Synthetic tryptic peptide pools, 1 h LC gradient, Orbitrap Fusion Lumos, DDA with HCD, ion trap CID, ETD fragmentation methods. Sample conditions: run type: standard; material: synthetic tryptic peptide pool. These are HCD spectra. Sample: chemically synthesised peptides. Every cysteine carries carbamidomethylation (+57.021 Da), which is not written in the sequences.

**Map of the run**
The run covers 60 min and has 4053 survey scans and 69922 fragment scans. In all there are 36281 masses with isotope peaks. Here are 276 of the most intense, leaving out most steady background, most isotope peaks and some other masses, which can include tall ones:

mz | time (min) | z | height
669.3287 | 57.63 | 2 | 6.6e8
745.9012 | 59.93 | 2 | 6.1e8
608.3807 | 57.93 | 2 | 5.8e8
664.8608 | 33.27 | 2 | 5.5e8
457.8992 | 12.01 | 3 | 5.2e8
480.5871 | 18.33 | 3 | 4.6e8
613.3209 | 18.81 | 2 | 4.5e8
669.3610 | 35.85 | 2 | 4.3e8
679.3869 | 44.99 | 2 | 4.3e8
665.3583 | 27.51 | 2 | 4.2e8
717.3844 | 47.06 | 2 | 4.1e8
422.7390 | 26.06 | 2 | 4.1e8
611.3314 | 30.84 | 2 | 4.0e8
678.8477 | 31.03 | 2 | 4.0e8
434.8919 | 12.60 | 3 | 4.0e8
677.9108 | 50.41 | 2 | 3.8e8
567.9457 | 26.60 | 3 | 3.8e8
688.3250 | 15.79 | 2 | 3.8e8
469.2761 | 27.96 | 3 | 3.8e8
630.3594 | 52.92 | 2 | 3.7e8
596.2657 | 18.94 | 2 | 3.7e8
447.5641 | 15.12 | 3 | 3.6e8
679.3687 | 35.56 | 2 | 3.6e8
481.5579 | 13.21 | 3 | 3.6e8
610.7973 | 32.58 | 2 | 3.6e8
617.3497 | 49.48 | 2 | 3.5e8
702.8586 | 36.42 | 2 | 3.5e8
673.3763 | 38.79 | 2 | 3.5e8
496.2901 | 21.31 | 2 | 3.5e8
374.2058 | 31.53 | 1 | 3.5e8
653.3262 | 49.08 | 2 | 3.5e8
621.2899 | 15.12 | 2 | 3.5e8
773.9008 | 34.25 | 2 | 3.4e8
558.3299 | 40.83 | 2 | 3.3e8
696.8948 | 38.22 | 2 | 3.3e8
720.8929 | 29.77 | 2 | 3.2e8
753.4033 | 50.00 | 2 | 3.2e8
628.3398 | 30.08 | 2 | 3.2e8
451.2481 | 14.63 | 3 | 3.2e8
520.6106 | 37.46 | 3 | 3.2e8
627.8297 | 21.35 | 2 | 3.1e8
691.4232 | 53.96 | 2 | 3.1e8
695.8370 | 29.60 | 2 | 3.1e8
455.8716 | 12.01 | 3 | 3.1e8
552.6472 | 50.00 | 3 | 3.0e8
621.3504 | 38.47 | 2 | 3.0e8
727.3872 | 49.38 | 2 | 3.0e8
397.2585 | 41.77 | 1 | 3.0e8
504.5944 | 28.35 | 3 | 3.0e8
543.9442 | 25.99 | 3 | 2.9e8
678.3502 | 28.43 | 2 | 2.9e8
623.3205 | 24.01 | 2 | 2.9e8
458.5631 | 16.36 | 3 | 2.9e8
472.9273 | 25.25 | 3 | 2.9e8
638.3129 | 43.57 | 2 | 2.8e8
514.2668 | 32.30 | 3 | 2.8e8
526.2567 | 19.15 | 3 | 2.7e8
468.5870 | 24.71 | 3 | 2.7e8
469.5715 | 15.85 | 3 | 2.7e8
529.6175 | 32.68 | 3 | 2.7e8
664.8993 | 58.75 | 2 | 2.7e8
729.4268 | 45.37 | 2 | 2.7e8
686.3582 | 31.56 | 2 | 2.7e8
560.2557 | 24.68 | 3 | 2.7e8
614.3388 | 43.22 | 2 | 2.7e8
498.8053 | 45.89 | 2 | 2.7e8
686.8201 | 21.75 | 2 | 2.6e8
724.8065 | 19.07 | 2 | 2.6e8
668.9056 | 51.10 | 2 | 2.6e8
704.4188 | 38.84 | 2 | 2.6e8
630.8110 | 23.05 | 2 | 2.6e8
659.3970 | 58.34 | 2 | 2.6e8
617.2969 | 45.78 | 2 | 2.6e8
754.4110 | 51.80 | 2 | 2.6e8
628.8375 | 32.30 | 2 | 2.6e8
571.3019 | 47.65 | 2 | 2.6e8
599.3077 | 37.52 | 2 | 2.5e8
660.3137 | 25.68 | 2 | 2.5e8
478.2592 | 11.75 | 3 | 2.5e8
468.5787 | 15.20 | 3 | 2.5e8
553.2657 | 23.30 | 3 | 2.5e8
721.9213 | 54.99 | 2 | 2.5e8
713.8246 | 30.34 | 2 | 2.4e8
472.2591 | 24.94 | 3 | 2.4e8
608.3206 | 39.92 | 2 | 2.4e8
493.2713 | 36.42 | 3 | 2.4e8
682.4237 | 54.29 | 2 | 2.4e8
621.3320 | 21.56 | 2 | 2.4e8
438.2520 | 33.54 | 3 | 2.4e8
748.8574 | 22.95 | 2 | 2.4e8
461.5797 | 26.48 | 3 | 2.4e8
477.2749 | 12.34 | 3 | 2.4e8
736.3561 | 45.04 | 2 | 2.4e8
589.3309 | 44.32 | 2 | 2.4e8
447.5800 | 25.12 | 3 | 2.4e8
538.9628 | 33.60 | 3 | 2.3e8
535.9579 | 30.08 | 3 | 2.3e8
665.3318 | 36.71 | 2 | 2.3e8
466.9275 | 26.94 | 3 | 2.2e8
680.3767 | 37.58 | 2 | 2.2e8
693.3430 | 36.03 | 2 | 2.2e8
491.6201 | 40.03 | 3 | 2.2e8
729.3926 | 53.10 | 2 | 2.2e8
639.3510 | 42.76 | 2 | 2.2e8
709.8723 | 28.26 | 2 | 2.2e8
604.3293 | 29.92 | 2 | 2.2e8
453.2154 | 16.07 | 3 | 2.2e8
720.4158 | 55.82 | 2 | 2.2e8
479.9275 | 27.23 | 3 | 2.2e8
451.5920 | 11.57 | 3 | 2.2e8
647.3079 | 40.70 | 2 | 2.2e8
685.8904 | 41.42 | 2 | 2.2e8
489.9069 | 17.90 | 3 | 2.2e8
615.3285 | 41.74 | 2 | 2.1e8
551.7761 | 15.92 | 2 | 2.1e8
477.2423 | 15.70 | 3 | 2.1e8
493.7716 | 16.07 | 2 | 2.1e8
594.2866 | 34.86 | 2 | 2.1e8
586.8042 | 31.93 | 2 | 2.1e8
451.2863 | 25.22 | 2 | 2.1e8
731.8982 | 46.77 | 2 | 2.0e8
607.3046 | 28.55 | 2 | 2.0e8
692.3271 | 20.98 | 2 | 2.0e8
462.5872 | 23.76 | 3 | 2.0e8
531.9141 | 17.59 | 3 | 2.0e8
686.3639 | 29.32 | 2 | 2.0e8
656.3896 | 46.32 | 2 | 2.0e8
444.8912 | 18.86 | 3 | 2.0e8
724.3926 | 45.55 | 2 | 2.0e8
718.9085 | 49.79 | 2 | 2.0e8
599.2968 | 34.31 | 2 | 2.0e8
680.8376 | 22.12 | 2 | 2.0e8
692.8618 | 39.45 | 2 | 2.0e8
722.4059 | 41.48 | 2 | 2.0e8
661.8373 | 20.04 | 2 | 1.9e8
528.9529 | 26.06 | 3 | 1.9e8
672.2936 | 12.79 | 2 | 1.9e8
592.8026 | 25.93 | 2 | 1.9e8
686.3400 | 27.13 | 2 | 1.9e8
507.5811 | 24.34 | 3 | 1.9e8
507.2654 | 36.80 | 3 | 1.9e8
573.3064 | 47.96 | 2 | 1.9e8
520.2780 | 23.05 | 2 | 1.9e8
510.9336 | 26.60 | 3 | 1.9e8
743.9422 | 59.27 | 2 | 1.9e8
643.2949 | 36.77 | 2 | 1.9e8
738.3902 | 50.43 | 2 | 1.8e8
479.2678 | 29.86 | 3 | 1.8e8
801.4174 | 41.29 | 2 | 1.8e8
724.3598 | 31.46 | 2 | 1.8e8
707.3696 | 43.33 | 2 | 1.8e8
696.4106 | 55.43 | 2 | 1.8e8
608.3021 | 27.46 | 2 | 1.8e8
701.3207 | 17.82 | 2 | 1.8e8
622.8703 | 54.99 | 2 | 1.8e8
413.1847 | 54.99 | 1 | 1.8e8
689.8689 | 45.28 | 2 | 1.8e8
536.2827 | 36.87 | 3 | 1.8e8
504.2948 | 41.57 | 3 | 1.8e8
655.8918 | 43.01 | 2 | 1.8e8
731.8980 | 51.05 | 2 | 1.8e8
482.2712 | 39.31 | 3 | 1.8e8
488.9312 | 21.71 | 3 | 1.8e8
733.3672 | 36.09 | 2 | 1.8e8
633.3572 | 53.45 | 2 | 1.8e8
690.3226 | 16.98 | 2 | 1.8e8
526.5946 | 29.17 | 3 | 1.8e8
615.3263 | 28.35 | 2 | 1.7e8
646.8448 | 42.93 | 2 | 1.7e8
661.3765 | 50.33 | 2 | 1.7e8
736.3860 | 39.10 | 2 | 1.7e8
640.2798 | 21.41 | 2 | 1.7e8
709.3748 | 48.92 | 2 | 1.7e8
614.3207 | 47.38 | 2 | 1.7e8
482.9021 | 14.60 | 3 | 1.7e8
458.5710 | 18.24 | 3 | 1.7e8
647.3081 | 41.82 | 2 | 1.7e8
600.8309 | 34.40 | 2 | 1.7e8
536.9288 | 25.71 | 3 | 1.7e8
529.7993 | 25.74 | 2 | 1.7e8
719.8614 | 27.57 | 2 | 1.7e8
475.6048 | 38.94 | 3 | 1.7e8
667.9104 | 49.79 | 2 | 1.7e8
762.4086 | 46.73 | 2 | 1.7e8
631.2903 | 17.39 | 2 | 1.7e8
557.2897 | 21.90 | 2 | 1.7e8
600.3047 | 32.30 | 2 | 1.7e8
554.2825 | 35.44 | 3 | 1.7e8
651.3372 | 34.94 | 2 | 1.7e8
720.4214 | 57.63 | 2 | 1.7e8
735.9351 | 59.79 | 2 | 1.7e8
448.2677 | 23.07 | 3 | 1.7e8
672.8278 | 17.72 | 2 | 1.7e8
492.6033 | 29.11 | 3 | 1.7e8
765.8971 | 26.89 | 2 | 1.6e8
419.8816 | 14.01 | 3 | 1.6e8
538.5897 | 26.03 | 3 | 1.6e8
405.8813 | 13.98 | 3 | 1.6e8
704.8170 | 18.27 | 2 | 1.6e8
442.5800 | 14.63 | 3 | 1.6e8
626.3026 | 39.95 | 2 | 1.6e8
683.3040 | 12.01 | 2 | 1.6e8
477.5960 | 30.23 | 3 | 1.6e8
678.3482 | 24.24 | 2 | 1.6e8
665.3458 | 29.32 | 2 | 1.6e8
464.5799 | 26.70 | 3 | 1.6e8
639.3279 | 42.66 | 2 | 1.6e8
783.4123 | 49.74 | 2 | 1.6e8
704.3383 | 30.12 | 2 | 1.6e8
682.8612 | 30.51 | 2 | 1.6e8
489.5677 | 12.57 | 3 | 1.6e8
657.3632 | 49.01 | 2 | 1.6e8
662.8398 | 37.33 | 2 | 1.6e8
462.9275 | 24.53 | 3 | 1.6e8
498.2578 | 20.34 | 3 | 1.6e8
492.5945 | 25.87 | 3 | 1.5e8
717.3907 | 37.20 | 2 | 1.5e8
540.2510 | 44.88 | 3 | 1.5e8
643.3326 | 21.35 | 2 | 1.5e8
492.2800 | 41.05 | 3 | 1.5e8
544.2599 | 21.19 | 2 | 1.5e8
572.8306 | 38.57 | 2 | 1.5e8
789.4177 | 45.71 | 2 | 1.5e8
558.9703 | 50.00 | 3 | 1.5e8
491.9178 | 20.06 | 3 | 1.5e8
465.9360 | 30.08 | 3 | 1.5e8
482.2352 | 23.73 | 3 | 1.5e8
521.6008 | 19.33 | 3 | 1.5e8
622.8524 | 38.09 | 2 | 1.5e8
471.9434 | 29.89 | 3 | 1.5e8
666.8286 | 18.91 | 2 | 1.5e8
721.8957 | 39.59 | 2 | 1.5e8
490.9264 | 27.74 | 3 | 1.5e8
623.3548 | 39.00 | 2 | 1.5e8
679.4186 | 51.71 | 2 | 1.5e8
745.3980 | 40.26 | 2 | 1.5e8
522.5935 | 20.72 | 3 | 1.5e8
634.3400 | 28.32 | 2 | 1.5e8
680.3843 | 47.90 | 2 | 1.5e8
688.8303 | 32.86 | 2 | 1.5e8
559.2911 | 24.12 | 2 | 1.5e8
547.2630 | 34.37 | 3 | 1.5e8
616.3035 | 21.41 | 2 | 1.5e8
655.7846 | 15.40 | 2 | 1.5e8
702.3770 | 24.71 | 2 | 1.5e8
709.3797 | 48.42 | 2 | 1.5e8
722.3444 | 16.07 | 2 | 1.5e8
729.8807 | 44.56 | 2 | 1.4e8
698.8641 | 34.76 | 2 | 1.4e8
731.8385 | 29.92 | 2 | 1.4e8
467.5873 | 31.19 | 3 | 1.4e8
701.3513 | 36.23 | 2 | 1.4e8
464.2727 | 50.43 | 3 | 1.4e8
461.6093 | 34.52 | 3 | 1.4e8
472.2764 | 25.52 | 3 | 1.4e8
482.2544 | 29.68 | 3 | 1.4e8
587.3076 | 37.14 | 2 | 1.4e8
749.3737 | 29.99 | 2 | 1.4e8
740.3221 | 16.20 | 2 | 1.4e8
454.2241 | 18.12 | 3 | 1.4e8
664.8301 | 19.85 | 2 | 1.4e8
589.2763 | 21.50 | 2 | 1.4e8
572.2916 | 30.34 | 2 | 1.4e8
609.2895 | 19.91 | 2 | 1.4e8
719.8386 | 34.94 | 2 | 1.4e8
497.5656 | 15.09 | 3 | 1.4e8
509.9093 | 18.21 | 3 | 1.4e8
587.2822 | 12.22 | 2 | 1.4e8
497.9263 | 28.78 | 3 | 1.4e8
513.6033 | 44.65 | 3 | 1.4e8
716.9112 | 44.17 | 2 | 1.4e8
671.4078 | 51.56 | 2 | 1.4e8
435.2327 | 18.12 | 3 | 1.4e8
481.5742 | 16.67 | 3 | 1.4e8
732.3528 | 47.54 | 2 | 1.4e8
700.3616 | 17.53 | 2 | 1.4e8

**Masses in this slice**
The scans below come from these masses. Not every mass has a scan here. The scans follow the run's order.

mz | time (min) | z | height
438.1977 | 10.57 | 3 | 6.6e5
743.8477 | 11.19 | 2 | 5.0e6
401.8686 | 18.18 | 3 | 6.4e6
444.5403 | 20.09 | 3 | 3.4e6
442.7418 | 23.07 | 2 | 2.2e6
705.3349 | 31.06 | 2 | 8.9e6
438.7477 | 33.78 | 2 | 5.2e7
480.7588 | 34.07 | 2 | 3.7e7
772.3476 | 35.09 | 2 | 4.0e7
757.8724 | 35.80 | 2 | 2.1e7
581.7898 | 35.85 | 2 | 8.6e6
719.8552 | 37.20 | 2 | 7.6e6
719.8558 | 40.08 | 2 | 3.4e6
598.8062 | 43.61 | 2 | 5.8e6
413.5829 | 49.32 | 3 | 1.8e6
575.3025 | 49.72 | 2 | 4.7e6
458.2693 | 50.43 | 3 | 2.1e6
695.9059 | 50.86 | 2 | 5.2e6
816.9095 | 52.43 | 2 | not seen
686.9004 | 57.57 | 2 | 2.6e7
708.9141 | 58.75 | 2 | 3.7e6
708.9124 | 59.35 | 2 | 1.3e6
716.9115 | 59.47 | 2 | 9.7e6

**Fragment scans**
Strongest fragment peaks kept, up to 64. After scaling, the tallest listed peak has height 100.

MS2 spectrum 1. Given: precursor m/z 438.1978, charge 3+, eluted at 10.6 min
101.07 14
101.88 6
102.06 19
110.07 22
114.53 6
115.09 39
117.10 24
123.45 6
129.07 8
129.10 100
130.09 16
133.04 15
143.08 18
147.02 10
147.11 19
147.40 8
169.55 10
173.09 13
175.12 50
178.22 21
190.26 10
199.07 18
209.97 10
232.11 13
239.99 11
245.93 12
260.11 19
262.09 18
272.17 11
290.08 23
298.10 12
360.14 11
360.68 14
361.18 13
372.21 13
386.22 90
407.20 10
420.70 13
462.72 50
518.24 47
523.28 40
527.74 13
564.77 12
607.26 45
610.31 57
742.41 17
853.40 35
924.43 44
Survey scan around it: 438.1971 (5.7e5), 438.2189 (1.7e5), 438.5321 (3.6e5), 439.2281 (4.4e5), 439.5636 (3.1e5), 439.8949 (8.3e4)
Candidate: VCEADQSHGGPR
Certainty: 99%
Marked peaks: 386.22 = y4, 610.31 = y6, 175.12 = y1, 462.72 = y9++, 518.24 = y10-H2O++, 607.26 = y11++, 924.43 = y9, 523.28 = y5, 853.40 = y8, 290.08 = internal CE, 110.07 = imm(H), 260.11 = b2, 102.06 = imm(E), 262.09 = internal CE-CO, 133.04 = imm(C(cam)), 101.07 = imm(Q), 360.68 = y7-H2O++, 232.11 = a2, 361.18 = y7-NH3++, 272.17 = y2

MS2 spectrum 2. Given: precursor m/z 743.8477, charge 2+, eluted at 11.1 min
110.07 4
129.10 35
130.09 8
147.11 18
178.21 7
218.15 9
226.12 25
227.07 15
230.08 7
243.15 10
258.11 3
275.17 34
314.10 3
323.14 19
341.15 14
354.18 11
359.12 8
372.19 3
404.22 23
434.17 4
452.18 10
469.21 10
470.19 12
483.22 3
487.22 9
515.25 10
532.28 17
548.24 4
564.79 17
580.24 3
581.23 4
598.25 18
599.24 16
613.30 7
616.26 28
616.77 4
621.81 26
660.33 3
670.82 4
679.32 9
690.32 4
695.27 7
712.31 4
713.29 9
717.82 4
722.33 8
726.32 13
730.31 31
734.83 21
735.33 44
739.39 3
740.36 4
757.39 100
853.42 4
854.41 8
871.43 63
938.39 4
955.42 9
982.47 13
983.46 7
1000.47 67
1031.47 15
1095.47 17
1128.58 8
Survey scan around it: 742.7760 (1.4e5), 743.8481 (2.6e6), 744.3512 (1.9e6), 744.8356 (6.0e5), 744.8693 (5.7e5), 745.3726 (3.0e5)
Candidate: (+42.01)-SDNKENPQQEGAK
Certainty: 90%
Marked peaks: 757.39 = y7, 1000.47 = y9, 871.43 = y8, 735.33 = precursor-NH3++, 129.10 = y1-H2O, 275.17 = y3, 730.31 = b6, 616.26 = b5, 621.81 = y11++, 226.12 = internal PQ, 404.22 = y4, 734.83 = precursor-H2O++, 323.14 = internal ENP-H2O, 147.11 = y1, 598.25 = b5-H2O, 564.79 = y10++, 532.28 = y5, 599.24 = b5-NH3, 227.07 = b2-H2O, 341.15 = internal ENP, 982.47 = y9-H2O, 470.19 = b4-NH3, 354.18 = internal PQQ, 243.15 = internal NK, 469.21 = b4-H2O, 515.25 = y5-NH3, 679.32 = y12++, 713.29 = b6-NH3, 218.15 = y2, 487.22 = b4, 955.42 = b8, 854.41 = y8-NH3, 359.12 = b3, 130.09 = y1-NH3, 1128.58 = y10, 613.30 = y11-NH3++, 983.46 = y9-NH3, 230.08 = internal DN, 938.39 = b8-NH3, 740.36 = y7-NH3, 853.42 = y8-H2O, 660.33 = y6, 739.39 = y7-H2O, 372.19 = internal NKE, 258.11 = internal QE, 483.22 = internal PQQE

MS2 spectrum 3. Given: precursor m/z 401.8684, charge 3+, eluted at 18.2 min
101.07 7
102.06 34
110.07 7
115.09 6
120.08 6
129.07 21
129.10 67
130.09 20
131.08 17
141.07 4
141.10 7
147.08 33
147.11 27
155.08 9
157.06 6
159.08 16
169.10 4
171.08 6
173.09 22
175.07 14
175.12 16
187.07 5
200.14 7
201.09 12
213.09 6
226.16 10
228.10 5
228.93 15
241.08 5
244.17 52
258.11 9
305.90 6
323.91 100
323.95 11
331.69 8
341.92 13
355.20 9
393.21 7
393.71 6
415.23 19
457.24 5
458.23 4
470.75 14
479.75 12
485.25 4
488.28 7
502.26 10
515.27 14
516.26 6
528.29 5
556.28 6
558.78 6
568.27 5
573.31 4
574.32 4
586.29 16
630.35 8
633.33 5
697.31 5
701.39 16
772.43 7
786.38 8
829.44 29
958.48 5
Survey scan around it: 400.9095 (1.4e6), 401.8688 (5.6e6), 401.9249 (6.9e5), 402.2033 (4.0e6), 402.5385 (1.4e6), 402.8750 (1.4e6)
Candidate: SSAEGAAKEEPK
Certainty: 99%
Marked peaks: 129.10 = y1-H2O, 244.17 = y2, 102.06 = imm(E), 147.08 = a2, 829.44 = y8, 147.11 = y1, 130.09 = y1-NH3, 415.23 = y8++, 701.39 = y6, 175.07 = b2, 515.27 = y10++, 470.75 = y9-H2O++, 479.75 = y9++, 502.26 = y4, 226.16 = y2-H2O, 258.11 = internal AEG, 355.20 = y3-H2O, 630.35 = y5, 772.43 = y7, 157.06 = b2-H2O, 558.78 = y11++, 958.48 = y9, 228.10 = b3-H2O, 458.23 = internal AKEE

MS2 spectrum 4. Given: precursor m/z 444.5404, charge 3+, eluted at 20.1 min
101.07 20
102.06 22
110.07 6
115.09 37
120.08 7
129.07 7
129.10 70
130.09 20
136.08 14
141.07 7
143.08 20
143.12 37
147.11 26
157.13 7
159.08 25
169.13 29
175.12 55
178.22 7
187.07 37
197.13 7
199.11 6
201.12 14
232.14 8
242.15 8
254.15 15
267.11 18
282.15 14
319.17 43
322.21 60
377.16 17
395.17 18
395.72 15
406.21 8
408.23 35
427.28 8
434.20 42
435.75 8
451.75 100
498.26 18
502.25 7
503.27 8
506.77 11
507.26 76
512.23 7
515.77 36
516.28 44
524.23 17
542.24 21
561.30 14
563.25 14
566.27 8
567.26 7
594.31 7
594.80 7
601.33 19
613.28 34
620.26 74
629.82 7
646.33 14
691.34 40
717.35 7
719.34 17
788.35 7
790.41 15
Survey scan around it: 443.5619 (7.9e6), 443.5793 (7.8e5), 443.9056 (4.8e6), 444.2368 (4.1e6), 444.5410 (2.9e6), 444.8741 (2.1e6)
Candidate: EHQFAVGEDSGR
Certainty: 99%
Marked peaks: 620.26 = y6, 175.12 = y1, 319.17 = y3, 434.20 = y4, 613.28 = b5, 102.06 = a1, 542.24 = b4, 101.07 = imm(Q), 267.11 = b2, 395.17 = b3, 377.16 = b3-H2O, 719.34 = y7, 524.23 = b4-H2O, 563.25 = y5, 232.14 = y2, 120.08 = imm(F), 110.07 = imm(H)

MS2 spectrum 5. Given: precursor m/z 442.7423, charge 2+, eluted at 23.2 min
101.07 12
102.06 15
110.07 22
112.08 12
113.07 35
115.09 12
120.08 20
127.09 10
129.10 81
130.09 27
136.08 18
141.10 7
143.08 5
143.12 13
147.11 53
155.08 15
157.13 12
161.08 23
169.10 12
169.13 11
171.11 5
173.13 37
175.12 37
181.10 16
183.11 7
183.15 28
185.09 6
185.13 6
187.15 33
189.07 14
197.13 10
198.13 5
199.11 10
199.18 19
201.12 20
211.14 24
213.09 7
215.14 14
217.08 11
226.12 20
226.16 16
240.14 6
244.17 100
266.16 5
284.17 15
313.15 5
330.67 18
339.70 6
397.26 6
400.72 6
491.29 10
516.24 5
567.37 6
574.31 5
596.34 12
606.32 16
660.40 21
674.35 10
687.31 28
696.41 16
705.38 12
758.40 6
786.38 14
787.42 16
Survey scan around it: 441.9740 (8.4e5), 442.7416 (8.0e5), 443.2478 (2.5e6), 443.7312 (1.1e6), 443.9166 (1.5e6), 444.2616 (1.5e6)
Candidate: TPDIDVPK
Certainty: 75%
Marked peaks: 244.17 = y2, 129.10 = y1-H2O, 147.11 = y1, 130.09 = y1-NH3, 181.10 = b2-H2O, 226.16 = y2-H2O, 199.11 = b2, 171.11 = a2

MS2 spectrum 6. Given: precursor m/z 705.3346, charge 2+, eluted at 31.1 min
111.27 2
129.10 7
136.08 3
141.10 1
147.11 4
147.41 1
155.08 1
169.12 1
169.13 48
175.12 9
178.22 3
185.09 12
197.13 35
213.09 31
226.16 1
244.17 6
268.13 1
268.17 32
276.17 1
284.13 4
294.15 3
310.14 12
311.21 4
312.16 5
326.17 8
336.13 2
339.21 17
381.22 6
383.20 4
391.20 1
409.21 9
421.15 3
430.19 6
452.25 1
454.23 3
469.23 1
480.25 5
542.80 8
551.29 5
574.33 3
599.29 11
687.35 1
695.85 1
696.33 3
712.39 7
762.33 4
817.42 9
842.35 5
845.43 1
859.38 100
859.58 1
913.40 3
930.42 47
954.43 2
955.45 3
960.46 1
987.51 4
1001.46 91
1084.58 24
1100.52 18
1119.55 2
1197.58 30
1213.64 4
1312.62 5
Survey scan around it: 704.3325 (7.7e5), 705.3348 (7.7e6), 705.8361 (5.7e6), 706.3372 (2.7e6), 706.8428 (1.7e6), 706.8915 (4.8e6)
Candidate: PDPVAAPYCYTR
Certainty: 99%
Marked peaks: 859.38 = y6, 1001.46 = y8, 169.13 = internal PV-CO, 930.42 = y7, 197.13 = internal PV, 268.17 = internal PVA, 213.09 = b2, 1197.58 = y10, 1100.52 = y9, 339.21 = internal PVAA, 310.14 = b3, 185.09 = a2, 599.29 = y10++, 175.12 = y1, 409.21 = b4, 381.22 = a4, 430.19 = y6++, 480.25 = b5, 312.16 = internal DPV, 842.35 = y6-NH3, 551.29 = b6, 762.33 = y5, 383.20 = internal DPVA, 136.08 = imm(Y), 696.33 = precursor-H2O++, 913.40 = y7-NH3, 421.15 = internal PYC, 452.25 = a5, 391.20 = b4-H2O, 276.17 = y2

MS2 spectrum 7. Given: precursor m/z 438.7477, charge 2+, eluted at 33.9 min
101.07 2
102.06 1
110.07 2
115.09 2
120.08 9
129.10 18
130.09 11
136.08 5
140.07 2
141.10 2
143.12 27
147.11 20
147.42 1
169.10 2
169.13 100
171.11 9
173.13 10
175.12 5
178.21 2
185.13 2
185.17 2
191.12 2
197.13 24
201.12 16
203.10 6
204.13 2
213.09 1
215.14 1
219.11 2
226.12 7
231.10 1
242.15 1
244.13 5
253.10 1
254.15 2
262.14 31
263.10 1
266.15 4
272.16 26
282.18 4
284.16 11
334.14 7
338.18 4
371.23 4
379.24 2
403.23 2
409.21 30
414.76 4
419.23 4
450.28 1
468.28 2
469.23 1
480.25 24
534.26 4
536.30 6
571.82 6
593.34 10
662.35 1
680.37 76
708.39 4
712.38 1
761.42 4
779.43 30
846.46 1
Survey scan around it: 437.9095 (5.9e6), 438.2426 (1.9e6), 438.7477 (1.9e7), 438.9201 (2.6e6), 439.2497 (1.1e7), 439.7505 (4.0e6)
Candidate: PVSLAFDK
Certainty: 99%
Marked peaks: 169.13 = a2, 680.37 = y6, 262.14 = y2, 779.43 = y7, 409.21 = y3, 272.16 = internal SLA, 197.13 = b2, 480.25 = y4, 147.11 = y1, 129.10 = y1-H2O, 201.12 = internal SL, 130.09 = y1-NH3, 284.16 = b3, 173.13 = internal SL-CO, 593.34 = y5, 120.08 = imm(F), 334.14 = internal AFD, 244.13 = y2-H2O, 371.23 = internal VSLA, 266.15 = b3-H2O, 419.23 = internal SLAF, 468.28 = b5, 379.24 = b4-H2O, 185.13 = internal LA, 219.11 = internal AF, 254.15 = internal SLA-H2O, 191.12 = internal AF-CO, 450.28 = b5-H2O, 662.35 = y6-H2O, 263.10 = internal FD

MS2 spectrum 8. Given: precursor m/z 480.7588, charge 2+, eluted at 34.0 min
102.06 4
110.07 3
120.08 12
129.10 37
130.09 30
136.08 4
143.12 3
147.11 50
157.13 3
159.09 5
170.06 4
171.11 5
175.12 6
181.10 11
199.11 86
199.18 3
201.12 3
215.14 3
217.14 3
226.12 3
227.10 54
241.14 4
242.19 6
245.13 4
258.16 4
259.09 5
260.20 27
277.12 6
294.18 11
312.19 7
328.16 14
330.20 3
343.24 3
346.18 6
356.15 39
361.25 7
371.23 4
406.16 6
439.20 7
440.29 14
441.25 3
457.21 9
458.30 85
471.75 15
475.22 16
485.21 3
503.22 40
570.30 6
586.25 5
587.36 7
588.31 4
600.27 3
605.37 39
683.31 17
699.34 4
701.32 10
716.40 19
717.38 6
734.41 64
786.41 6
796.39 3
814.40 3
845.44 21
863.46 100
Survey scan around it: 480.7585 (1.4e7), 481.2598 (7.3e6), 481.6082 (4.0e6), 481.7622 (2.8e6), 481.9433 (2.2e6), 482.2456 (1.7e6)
Candidate: PEEFPTLK
Certainty: 99%
Marked peaks: 863.46 = y7, 199.11 = a2, 458.30 = y4, 734.41 = y6, 227.10 = b2, 147.11 = y1, 503.22 = b4, 605.37 = y5, 356.15 = b3, 129.10 = y1-H2O, 130.09 = y1-NH3, 260.20 = y2, 845.44 = y7-H2O, 716.40 = y6-H2O, 683.31 = b6-H2O, 475.22 = a4, 471.75 = precursor-H2O++, 440.29 = y4-H2O, 120.08 = imm(F), 294.18 = y5-H2O++, 701.32 = b6, 587.36 = y5-H2O, 312.19 = internal PTL, 361.25 = y3, 277.12 = internal EF, 242.19 = y2-H2O, 406.16 = internal EEF, 346.18 = internal FPT, 786.41 = a7, 259.09 = internal EE, 102.06 = imm(E), 245.13 = internal FP, 485.21 = b4-H2O, 600.27 = b5, 343.24 = y3-H2O, 217.14 = internal FP-CO, 796.39 = b7-H2O, 814.40 = b7, 215.14 = internal TL

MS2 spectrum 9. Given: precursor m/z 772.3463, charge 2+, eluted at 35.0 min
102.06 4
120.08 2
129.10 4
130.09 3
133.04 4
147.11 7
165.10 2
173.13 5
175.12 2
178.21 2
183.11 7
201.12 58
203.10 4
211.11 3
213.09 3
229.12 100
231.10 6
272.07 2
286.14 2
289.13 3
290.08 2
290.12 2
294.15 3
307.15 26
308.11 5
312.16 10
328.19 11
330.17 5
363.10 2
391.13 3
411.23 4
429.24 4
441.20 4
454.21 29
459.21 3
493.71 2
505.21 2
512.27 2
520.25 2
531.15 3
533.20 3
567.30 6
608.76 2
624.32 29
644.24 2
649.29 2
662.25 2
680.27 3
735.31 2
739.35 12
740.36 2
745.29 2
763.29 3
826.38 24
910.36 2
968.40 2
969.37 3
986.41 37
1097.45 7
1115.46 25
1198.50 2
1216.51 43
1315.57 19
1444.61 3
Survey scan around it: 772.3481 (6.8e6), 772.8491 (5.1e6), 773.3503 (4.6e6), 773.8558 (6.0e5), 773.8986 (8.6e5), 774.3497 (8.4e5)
Candidate: VEVTECSDGLFCK
Certainty: 99%
Marked peaks: 229.12 = b2, 201.12 = a2, 1216.51 = y10, 986.41 = y8, 624.32 = y5, 454.21 = y3, 307.15 = y2, 1115.46 = y9, 826.38 = y7, 1315.57 = y11, 739.35 = y6, 328.19 = b3, 312.16 = internal EVT-H2O, 147.11 = y1, 1097.45 = y9-H2O, 231.10 = internal TE, 567.30 = y4, 330.17 = internal EVT, 308.11 = internal FC, 411.23 = b4-H2O, 203.10 = internal TE-CO, 102.06 = imm(E), 429.24 = b4, 129.10 = y1-H2O, 133.04 = imm(C(cam)), 289.13 = y2-H2O, 130.09 = y1-NH3, 459.21 = internal EVTE, 1444.61 = y12, 213.09 = internal TE-H2O, 211.11 = b2-H2O, 391.13 = internal TEC, 608.76 = y10++, 120.08 = imm(F), 286.14 = internal DGL, 968.40 = y8-H2O, 1198.50 = y10-H2O, 363.10 = internal CSD, 272.07 = internal EC-H2O, 493.71 = y8++, 290.08 = internal EC, 740.36 = y6 isotope, 290.12 = y2-NH3, 649.29 = y11-H2O++

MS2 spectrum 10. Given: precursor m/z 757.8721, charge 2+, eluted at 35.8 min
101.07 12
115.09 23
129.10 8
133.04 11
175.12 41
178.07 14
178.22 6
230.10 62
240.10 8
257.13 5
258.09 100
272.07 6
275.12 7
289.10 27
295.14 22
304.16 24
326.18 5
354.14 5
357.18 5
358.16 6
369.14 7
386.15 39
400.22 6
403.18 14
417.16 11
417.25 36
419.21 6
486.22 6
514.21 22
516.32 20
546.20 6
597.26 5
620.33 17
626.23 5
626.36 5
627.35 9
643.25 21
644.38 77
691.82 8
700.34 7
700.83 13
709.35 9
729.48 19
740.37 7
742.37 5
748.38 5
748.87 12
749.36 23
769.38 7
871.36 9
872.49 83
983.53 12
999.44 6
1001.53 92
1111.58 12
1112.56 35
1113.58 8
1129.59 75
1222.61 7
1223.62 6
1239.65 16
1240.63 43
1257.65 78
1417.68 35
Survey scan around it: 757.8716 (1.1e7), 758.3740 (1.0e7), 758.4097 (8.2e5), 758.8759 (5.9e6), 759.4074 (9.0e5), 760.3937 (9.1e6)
Candidate: PCQQELDQVLER
Certainty: 99%
Marked peaks: 258.09 = b2, 1001.53 = y8, 872.49 = y7, 1257.65 = y10, 644.38 = y5, 1129.59 = y9, 230.10 = a2, 1240.63 = y10-NH3, 175.12 = y1, 386.15 = b3, 417.25 = y3, 1417.68 = y11, 1112.56 = y9-NH3, 289.10 = internal CQ, 304.16 = y2, 749.36 = precursor-NH3++, 514.21 = b4, 643.25 = b5, 620.33 = y10-H2O++, 1239.65 = y10-H2O, 700.83 = y11-NH3++, 983.53 = y8-H2O, 101.07 = imm(Q), 1111.58 = y9-H2O, 748.87 = precursor-H2O++, 133.04 = imm(C(cam)), 417.16 = internal CQQ, 627.35 = y5-NH3, 871.36 = b7, 709.35 = y11++, 1113.58 = y9-NH3 isotope, 700.34 = y11-H2O++, 486.22 = a4, 400.22 = y3-NH3, 546.20 = internal CQQE, 358.16 = a3, 626.36 = y5-H2O, 257.13 = internal QQ, 626.23 = b5-NH3, 742.37 = y6-NH3, 357.18 = internal LDQ

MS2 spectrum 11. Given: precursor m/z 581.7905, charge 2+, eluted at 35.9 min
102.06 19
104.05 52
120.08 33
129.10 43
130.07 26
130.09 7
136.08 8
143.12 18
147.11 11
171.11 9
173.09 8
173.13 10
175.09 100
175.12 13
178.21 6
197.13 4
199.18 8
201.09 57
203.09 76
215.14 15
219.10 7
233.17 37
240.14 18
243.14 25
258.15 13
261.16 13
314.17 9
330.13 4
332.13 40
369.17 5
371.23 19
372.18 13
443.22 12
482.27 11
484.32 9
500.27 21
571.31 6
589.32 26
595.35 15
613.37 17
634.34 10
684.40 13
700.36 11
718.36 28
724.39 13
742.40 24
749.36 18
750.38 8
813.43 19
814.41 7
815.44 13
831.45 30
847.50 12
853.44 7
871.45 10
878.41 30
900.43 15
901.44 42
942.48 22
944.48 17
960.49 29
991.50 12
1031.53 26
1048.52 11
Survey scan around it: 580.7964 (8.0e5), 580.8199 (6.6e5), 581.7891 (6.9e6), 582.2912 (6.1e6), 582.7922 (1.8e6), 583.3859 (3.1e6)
Candidate: MAELEKLEEA
Certainty: 99%
Marked peaks: 175.09 = a2, 203.09 = b2, 201.09 = y2-H2O, 104.05 = imm(M), 332.13 = b3, 831.45 = y7, 960.49 = y8, 718.36 = y6, 589.32 = y5, 1031.53 = y9, 243.14 = internal EL, 942.48 = y8-H2O, 500.27 = internal ELEK, 371.23 = internal LEK, 102.06 = imm(E), 813.43 = y7-H2O, 240.14 = internal EK-H2O, 944.48 = b8, 215.14 = internal EL-CO, 815.44 = b7, 372.18 = internal ELE, 258.15 = internal EK, 443.22 = y4-H2O, 700.36 = y6-H2O, 484.32 = internal LEKL, 314.17 = internal AEL, 219.10 = y2, 571.31 = y5-H2O, 330.13 = y3-H2O

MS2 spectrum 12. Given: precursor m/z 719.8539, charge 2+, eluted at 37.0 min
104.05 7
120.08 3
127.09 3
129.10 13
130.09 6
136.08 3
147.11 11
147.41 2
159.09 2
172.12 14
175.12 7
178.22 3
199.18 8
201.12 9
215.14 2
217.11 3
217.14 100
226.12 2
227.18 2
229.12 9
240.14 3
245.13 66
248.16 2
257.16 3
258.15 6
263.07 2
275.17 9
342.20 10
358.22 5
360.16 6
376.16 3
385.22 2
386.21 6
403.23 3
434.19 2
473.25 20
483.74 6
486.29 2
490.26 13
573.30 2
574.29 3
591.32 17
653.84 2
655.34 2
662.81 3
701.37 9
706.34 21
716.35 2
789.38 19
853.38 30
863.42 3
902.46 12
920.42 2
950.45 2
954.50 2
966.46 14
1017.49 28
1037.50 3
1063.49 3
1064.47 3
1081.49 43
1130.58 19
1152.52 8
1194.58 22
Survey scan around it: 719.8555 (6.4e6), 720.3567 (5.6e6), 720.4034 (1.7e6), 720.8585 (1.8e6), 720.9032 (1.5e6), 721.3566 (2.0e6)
Candidate: MLIDIM(+15.99)DTSQQK
Certainty: 99%
Marked peaks: 217.14 = a2, 245.13 = b2, 1081.49 = y9, 853.38 = y7, 1017.49 = y9-CH4SO, 1194.58 = y10, 706.34 = y6, 473.25 = b4, 789.38 = y7-CH4SO, 1130.58 = y10-CH4SO, 591.32 = y5, 966.46 = y8, 490.26 = y4, 129.10 = y1-H2O, 902.46 = y8-CH4SO, 147.11 = y1, 342.20 = internal LID, 229.12 = internal ID, 201.12 = internal ID-CO, 275.17 = y2, 199.18 = internal LI-CO, 104.05 = imm(M), 483.74 = y8++, 386.21 = y3-NH3, 258.15 = y2-NH3, 130.09 = y1-NH3, 358.22 = b3, 257.16 = y2-H2O, 1064.47 = y9-NH3, 574.29 = y5-NH3, 1063.49 = y9-H2O, 376.16 = internal DIM(+15.99), 403.23 = y3, 263.07 = internal M(+15.99)D, 573.30 = y5-H2O, 385.22 = y3-H2O, 227.18 = internal LI

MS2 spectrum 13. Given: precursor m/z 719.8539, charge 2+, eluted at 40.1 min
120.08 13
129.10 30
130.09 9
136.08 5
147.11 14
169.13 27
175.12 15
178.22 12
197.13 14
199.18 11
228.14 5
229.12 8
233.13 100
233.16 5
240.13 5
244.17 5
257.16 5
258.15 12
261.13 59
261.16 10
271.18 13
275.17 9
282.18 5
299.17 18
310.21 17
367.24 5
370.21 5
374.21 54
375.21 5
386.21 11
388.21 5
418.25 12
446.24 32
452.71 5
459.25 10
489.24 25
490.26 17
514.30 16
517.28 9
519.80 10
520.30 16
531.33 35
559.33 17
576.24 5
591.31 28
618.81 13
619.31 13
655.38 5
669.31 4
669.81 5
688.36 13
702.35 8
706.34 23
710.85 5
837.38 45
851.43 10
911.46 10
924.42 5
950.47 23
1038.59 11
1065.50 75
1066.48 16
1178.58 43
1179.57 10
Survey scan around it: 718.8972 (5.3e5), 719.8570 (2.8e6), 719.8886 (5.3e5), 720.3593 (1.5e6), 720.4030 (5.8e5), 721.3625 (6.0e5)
Same precursor as scan 12, but 3 min later. A modification may sit on another residue here, which would move the fragments between the two sites. The peaks in common include that scan's y1, y2, y4, y5 and y6.
Candidate: M(+15.99)LIDIMDTSQQK
Certainty: 99%
Marked peaks: 233.13 = a2, 1065.50 = y9, 261.13 = b2, 374.21 = b3, 837.38 = y7, 1178.58 = y10, 129.10 = y1-H2O, 591.31 = y5, 489.24 = b4, 950.47 = y8, 706.34 = y6, 310.21 = b3-CH4SO, 490.26 = y4, 1066.48 = y9 isotope, 147.11 = y1, 197.13 = b2-CH4SO, 258.15 = y2-NH3, 386.21 = y3-NH3, 1179.57 = y10 isotope, 275.17 = y2, 130.09 = y1-NH3, 229.12 = internal ID, 710.85 = precursor-H2O++, 257.16 = y2-H2O

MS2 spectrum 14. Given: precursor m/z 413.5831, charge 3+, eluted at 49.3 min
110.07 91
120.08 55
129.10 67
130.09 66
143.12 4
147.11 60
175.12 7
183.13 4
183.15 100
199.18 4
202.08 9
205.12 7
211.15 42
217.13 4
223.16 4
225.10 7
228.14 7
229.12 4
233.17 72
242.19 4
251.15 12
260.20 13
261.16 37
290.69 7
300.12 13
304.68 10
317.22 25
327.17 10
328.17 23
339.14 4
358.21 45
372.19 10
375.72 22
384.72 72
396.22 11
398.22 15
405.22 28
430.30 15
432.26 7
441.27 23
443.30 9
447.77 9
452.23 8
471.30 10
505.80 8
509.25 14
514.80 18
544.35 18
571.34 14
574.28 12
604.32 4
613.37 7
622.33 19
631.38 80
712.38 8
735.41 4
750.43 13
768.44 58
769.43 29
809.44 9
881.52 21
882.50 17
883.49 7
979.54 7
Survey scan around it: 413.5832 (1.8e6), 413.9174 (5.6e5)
Candidate: PLFLHSNLGLK
Certainty: 99%
Marked peaks: 183.15 = a2, 110.07 = imm(H), 631.38 = y6, 233.17 = internal LF-CO, 384.72 = y7++, 129.10 = y1-H2O, 130.09 = y1-NH3, 147.11 = y1, 768.44 = y7, 120.08 = imm(F), 358.21 = b3, 211.15 = b2, 261.16 = internal LF, 769.43 = y7 isotope, 405.22 = b7++, 317.22 = y3, 441.27 = y8++, 375.72 = y7-H2O++, 881.52 = y8, 544.35 = y5, 514.80 = y9++, 398.22 = internal FLH, 430.30 = y4, 571.34 = y10++, 260.20 = y2, 750.43 = y7-H2O, 251.15 = internal LH, 396.22 = b7-H2O++, 372.19 = internal SNLG, 304.68 = b5++, 471.30 = b4, 202.08 = internal SN, 809.44 = b7, 443.30 = a4, 452.23 = internal LHSN, 505.80 = y9-H2O++, 432.26 = y8-H2O++, 613.37 = y6-H2O, 979.54 = b9, 225.10 = internal HS, 228.14 = internal NL, 242.19 = y2-H2O, 339.14 = internal HSN, 223.16 = internal LH-CO

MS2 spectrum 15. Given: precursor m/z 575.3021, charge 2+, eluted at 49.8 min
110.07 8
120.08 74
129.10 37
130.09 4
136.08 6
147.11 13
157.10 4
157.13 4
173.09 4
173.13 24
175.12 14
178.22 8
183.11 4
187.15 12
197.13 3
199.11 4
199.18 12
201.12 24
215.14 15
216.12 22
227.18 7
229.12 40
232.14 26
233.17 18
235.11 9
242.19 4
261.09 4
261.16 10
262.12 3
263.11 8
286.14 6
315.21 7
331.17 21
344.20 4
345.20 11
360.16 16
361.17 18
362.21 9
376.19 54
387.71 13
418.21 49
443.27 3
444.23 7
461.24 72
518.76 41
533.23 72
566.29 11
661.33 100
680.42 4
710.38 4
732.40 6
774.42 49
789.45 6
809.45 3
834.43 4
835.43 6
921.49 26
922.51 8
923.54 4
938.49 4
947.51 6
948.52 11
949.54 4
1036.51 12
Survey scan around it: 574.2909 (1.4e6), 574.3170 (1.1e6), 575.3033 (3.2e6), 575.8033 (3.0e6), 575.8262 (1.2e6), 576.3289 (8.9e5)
Candidate: LDFLKDGEGR
Certainty: 99%
Marked peaks: 661.33 = y6, 120.08 = imm(F), 533.23 = y5, 461.24 = y8++, 376.19 = b3, 774.42 = y7, 418.21 = y4, 518.76 = y9++, 229.12 = b2, 921.49 = y8, 232.14 = y2, 201.12 = a2, 331.17 = y6++, 233.17 = internal FL-CO, 175.12 = y1, 387.71 = y7++, 1036.51 = y9, 566.29 = precursor-H2O++, 261.16 = internal FL, 235.11 = internal DF-CO, 263.11 = internal DF, 732.40 = b6, 242.19 = internal LK

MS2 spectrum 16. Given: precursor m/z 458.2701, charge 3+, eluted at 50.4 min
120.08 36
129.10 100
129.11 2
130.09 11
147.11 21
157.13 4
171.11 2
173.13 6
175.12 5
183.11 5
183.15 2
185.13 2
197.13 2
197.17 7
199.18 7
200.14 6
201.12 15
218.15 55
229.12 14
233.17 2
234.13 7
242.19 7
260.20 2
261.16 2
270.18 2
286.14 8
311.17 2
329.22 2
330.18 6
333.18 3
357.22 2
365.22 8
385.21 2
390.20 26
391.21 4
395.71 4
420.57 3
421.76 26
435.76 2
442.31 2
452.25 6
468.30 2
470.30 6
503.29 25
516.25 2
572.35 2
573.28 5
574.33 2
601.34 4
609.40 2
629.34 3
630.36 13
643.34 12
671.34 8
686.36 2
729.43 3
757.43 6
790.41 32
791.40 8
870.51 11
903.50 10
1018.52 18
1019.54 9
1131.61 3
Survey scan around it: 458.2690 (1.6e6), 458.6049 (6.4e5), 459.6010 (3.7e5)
Candidate: IKLDLFS(-18.01)ALGDAK
Certainty: 90%
Marked peaks: 129.10 = y1-H2O, 218.15 = y2, 120.08 = imm(F), 790.41 = y8, 390.20 = y4, 503.29 = y5, 147.11 = y1, 1018.52 = y10, 201.12 = y2-NH3, 229.12 = internal LD, 630.36 = y12++, 643.34 = y7, 130.09 = y1-NH3, 870.51 = b8, 903.50 = y9, 286.14 = internal LGD, 242.19 = b2, 330.18 = internal LFS(-18.01), 200.14 = y2-H2O, 470.30 = b4, 452.25 = y9++, 157.13 = internal AL-CO, 395.71 = y8++, 391.21 = y4 isotope, 333.18 = y3, 1131.61 = y11, 420.57 = y12+++, 357.22 = b6-NH3++, 311.17 = internal S(-18.01)ALG, 185.13 = internal AL, 435.76 = b8++, 171.11 = internal LG, 233.17 = internal LF-CO, 261.16 = internal LF, 574.33 = y6, 442.31 = a4

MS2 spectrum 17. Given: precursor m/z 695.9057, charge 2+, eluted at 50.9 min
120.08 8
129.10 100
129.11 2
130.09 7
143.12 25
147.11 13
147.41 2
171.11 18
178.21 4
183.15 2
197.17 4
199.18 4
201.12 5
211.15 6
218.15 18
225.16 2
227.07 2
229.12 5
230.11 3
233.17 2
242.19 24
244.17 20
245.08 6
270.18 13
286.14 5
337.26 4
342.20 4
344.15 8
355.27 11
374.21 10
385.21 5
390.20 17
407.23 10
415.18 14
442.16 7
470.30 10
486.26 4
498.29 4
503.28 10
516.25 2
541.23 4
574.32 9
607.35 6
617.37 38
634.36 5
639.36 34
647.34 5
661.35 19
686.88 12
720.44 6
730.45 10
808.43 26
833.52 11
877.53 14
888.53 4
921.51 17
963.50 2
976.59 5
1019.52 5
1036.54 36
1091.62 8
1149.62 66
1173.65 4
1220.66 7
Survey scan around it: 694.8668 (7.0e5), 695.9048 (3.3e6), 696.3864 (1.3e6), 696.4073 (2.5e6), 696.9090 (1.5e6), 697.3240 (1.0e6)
Against scan 16, the neutral mass is about 18.01 Da heavier. Shared peaks include that scan's b2, b4, y1, y2, y4, y5 and y6. Shifted by that mass: scan 16's b8 to 888.53, y7 to 661.35, y8 to 808.43, y9 to 921.51, y10 to 1036.54.
Candidate: IKLDLFSALGDAK
Certainty: 99%
Marked peaks: 129.10 = y1-H2O, 1149.62 = y11, 1036.54 = y10, 639.36 = y12++, 808.43 = y8, 143.12 = internal LG-CO, 242.19 = b2, 661.35 = y7, 171.11 = internal LG, 218.15 = y2, 921.51 = y9, 390.20 = y4, 147.11 = y1, 355.27 = b3, 503.28 = y5, 730.45 = b6, 470.30 = b4, 574.32 = y6, 120.08 = imm(F), 130.09 = y1-NH3, 286.14 = internal LGD, 1019.52 = y10-NH3, 229.12 = internal LD, 201.12 = y2-NH3, 342.20 = internal LDL, 337.26 = b3-H2O, 486.26 = y5-NH3, 888.53 = b8, 1173.65 = b11, 225.16 = b2-NH3

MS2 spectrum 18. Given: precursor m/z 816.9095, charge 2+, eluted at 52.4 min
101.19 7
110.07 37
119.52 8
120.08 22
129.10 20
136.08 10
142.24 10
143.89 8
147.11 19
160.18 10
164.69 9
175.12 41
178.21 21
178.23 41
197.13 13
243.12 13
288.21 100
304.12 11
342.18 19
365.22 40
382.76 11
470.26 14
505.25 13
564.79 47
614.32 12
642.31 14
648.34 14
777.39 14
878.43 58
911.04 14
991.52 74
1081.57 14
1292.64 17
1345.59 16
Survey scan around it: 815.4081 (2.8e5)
Candidate: (+42.01)-WIYHLTEGSTDLR
Certainty: 90%
Marked peaks: 288.21 = y2, 991.52 = y9, 878.43 = y8, 564.79 = y10++, 175.12 = y1, 110.07 = imm(H), 342.18 = b2, 1345.59 = b11, 642.31 = b4, 648.34 = y6, 777.39 = y7, 505.25 = b3, 614.32 = a4, 304.12 = internal STD, 136.08 = imm(Y)

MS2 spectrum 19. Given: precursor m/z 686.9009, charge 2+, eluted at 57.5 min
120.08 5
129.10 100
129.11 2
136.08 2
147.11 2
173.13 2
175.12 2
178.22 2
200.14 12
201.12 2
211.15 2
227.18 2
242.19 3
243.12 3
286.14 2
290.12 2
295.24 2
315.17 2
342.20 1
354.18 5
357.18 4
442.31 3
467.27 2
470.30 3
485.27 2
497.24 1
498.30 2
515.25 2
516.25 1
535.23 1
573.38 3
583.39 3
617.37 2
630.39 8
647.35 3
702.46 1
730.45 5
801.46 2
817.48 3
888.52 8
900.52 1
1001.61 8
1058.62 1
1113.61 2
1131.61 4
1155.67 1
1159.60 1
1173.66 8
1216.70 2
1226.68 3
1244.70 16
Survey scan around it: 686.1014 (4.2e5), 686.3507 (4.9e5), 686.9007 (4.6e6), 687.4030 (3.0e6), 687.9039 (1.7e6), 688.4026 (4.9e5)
Candidate: unidentified

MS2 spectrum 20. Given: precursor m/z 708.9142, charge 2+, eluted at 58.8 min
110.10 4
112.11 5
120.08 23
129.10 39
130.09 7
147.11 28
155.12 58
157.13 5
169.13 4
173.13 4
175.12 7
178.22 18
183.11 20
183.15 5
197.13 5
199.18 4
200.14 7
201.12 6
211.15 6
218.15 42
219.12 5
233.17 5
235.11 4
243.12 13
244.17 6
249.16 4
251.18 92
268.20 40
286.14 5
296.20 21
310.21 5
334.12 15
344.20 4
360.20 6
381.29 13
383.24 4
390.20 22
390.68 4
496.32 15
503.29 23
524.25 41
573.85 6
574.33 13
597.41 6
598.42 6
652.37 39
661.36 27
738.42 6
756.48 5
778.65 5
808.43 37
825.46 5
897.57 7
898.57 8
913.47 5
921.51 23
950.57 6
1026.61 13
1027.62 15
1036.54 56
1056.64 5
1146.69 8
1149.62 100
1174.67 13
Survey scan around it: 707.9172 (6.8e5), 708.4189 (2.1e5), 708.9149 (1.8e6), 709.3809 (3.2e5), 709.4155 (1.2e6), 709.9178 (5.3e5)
Against scan 17, the neutral mass is about 26.02 Da heavier. Recurring here: that scan's y4, y5, y6, y7, y8, y9, y10 and y11. Moved by the same mass: that scan's b2 to 268.20, b3 to 381.29, b4 to 496.32.
Candidate: (+26.02)-IKLDLFSALGDAK
Certainty: 70%
Marked peaks: 1149.62 = y11, 251.18 = b2-NH3, 1036.54 = y10, 218.15 = y2, 268.20 = b2, 129.10 = y1-H2O, 808.43 = y8, 147.11 = y1, 661.36 = y7, 503.29 = y5, 921.51 = y9, 120.08 = imm(F), 390.20 = y4, 1027.62 = b9, 496.32 = b4, 381.29 = b3, 574.33 = y6, 130.09 = y1-NH3, 200.14 = y2-H2O, 201.12 = y2-NH3, 286.14 = internal LGD, 112.11 = a1, 235.11 = internal FS

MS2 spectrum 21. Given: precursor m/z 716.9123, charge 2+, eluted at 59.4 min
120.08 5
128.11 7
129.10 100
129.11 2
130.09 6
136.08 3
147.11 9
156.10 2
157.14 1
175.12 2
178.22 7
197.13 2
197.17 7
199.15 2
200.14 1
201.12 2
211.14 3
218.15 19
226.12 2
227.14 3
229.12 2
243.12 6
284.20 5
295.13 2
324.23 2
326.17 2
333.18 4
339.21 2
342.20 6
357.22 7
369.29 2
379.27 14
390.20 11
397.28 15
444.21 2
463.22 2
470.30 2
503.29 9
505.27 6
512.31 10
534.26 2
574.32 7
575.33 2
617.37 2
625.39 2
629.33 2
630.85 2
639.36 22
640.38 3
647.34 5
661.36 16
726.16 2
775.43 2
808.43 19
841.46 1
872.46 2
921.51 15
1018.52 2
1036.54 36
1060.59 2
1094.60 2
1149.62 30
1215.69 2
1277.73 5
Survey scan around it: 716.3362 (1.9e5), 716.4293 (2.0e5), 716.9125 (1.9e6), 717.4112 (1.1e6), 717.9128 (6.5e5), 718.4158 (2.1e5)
Against scan 17, the neutral mass is about 42.01 Da heavier. Recurring here: scan 17's y5, y6, y7, y8, y9, y10, y11 and y12++. Shifted by that mass: scan 17's b2 to 284.20, b3 to 397.28, b4 to 512.31.
Candidate: (+42.01)-IKLDLFSALGDAK
Certainty: 90%
Marked peaks: 129.10 = y1-H2O, 1036.54 = y10, 1149.62 = y11, 639.36 = y12++, 218.15 = y2, 808.43 = y8, 661.36 = y7, 921.51 = y9, 397.28 = b3, 379.27 = b3-H2O, 390.20 = y4, 512.31 = b4, 503.29 = y5, 147.11 = y1, 128.11 = a1, 357.22 = internal KLD, 574.32 = y6, 342.20 = internal LDL, 130.09 = y1-NH3, 120.08 = imm(F), 1277.73 = y12, 284.20 = b2, 333.18 = y3, 470.30 = internal KLDL, 156.10 = b1, 201.12 = y2-NH3, 229.12 = internal LD, 575.33 = y6 isotope, 625.39 = b5, 1018.52 = y10-H2O, 630.85 = y12-NH3++, 463.22 = internal DLFS, 369.29 = a3, 200.14 = y2-H2O

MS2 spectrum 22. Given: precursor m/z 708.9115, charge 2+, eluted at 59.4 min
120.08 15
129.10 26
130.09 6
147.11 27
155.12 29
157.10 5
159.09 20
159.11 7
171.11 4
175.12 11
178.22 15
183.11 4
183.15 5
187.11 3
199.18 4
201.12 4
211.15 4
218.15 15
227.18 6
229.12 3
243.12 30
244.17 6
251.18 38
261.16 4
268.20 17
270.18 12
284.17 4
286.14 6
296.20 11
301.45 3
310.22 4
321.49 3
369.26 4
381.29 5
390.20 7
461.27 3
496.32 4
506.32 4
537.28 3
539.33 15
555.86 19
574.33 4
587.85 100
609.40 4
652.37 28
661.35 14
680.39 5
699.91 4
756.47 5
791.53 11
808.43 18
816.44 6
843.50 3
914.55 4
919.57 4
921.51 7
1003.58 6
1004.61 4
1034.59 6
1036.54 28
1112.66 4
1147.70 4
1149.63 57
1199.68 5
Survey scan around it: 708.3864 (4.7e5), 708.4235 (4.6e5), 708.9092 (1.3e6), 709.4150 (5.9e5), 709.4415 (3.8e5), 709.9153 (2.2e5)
Relative to scan 17, the neutral mass is about 26.01 Da heavier. Recurring here: that scan's y2, y4, y6, y7, y8, y9, y10 and y11. Moved by the same mass: that scan's b2 to 268.20, b3 to 381.29, b4 to 496.32, b6 to 756.47, b8 to 914.55.
Candidate: (+26.02)-IKLDLFSALGDAK
Certainty: 80%
Marked peaks: 1149.63 = y11, 251.18 = b2-NH3, 1036.54 = y10, 147.11 = y1, 129.10 = y1-H2O, 808.43 = y8, 268.20 = b2, 218.15 = y2, 120.08 = imm(F), 661.35 = y7, 390.20 = y4, 921.51 = y9, 130.09 = y1-NH3, 286.14 = internal LGD, 756.47 = b6, 1199.68 = b11, 381.29 = b3, 914.55 = b8, 699.91 = precursor-H2O++, 609.40 = b5, 574.33 = y6, 496.32 = b4, 201.12 = y2-NH3, 843.50 = b7

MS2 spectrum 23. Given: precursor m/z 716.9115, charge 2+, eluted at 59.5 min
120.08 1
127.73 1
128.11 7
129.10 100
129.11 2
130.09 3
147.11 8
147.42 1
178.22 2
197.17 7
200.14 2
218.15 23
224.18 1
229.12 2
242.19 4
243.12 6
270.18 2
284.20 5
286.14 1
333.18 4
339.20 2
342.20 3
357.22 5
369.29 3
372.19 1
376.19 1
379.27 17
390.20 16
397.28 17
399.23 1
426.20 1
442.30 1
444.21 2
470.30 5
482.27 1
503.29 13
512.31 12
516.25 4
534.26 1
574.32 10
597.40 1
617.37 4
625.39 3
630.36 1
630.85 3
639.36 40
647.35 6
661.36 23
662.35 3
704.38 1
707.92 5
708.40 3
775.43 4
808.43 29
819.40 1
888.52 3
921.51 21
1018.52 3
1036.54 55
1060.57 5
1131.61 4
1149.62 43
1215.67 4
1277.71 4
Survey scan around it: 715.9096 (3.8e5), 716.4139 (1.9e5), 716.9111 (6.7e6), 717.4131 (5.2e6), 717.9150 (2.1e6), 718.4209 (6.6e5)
Same precursor as scan 21 and at about the same time. Shared peaks include that scan's y6, y7, y8, y9, y10, y11, y12 and y12++.
Candidate: (+42.01)-IKLDLFSALGDAK
Certainty: 90%
Marked peaks: 129.10 = y1-H2O, 1036.54 = y10, 1149.62 = y11, 639.36 = y12++, 808.43 = y8, 218.15 = y2, 661.36 = y7, 921.51 = y9, 379.27 = b3-H2O, 397.28 = b3, 390.20 = y4, 503.29 = y5, 512.31 = b4, 574.32 = y6, 147.11 = y1, 128.11 = a1, 284.20 = b2, 470.30 = internal KLDL, 357.22 = internal KLD, 1131.61 = y11-H2O, 1215.67 = b11, 333.18 = y3, 1277.71 = y12, 242.19 = internal KL, 130.09 = y1-NH3, 625.39 = b5, 708.40 = precursor-NH3++, 369.29 = a3, 1018.52 = y10-H2O, 630.85 = y12-NH3++, 662.35 = y7 isotope, 342.20 = internal LDL, 200.14 = y2-H2O, 229.12 = internal LD, 129.11 = a1 isotope, 376.19 = internal DLF, 630.36 = y12-H2O++, 286.14 = internal LGD, 597.40 = a5, 120.08 = imm(F), 372.19 = y4-H2O

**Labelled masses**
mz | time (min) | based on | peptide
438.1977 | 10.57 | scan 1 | VCEADQSHGGPR
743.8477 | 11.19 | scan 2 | (+42.01)-SDNKENPQQEGAK
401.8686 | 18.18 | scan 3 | SSAEGAAKEEPK
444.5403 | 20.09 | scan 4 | EHQFAVGEDSGR
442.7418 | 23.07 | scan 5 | TPDIDVPK (uncertain)
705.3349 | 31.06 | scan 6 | PDPVAAPYCYTR
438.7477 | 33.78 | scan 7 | PVSLAFDK
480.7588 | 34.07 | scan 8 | PEEFPTLK
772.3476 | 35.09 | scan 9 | VEVTECSDGLFCK
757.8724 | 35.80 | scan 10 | PCQQELDQVLER
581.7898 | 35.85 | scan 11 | MAELEKLEEA
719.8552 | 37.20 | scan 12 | MLIDIM(+15.99)DTSQQK
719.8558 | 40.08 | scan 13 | M(+15.99)LIDIMDTSQQK
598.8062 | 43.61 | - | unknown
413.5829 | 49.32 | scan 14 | PLFLHSNLGLK
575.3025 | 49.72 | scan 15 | LDFLKDGEGR
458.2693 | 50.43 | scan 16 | IKLDLFS(-18.01)ALGDAK
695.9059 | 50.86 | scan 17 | IKLDLFSALGDAK
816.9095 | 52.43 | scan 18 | (+42.01)-WIYHLTEGSTDLR
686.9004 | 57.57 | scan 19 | unknown
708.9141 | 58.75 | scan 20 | (+26.02)-IKLDLFSALGDAK (uncertain)
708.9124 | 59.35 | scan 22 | (+26.02)-IKLDLFSALGDAK (uncertain)
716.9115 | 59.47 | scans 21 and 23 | (+42.01)-IKLDLFSALGDAK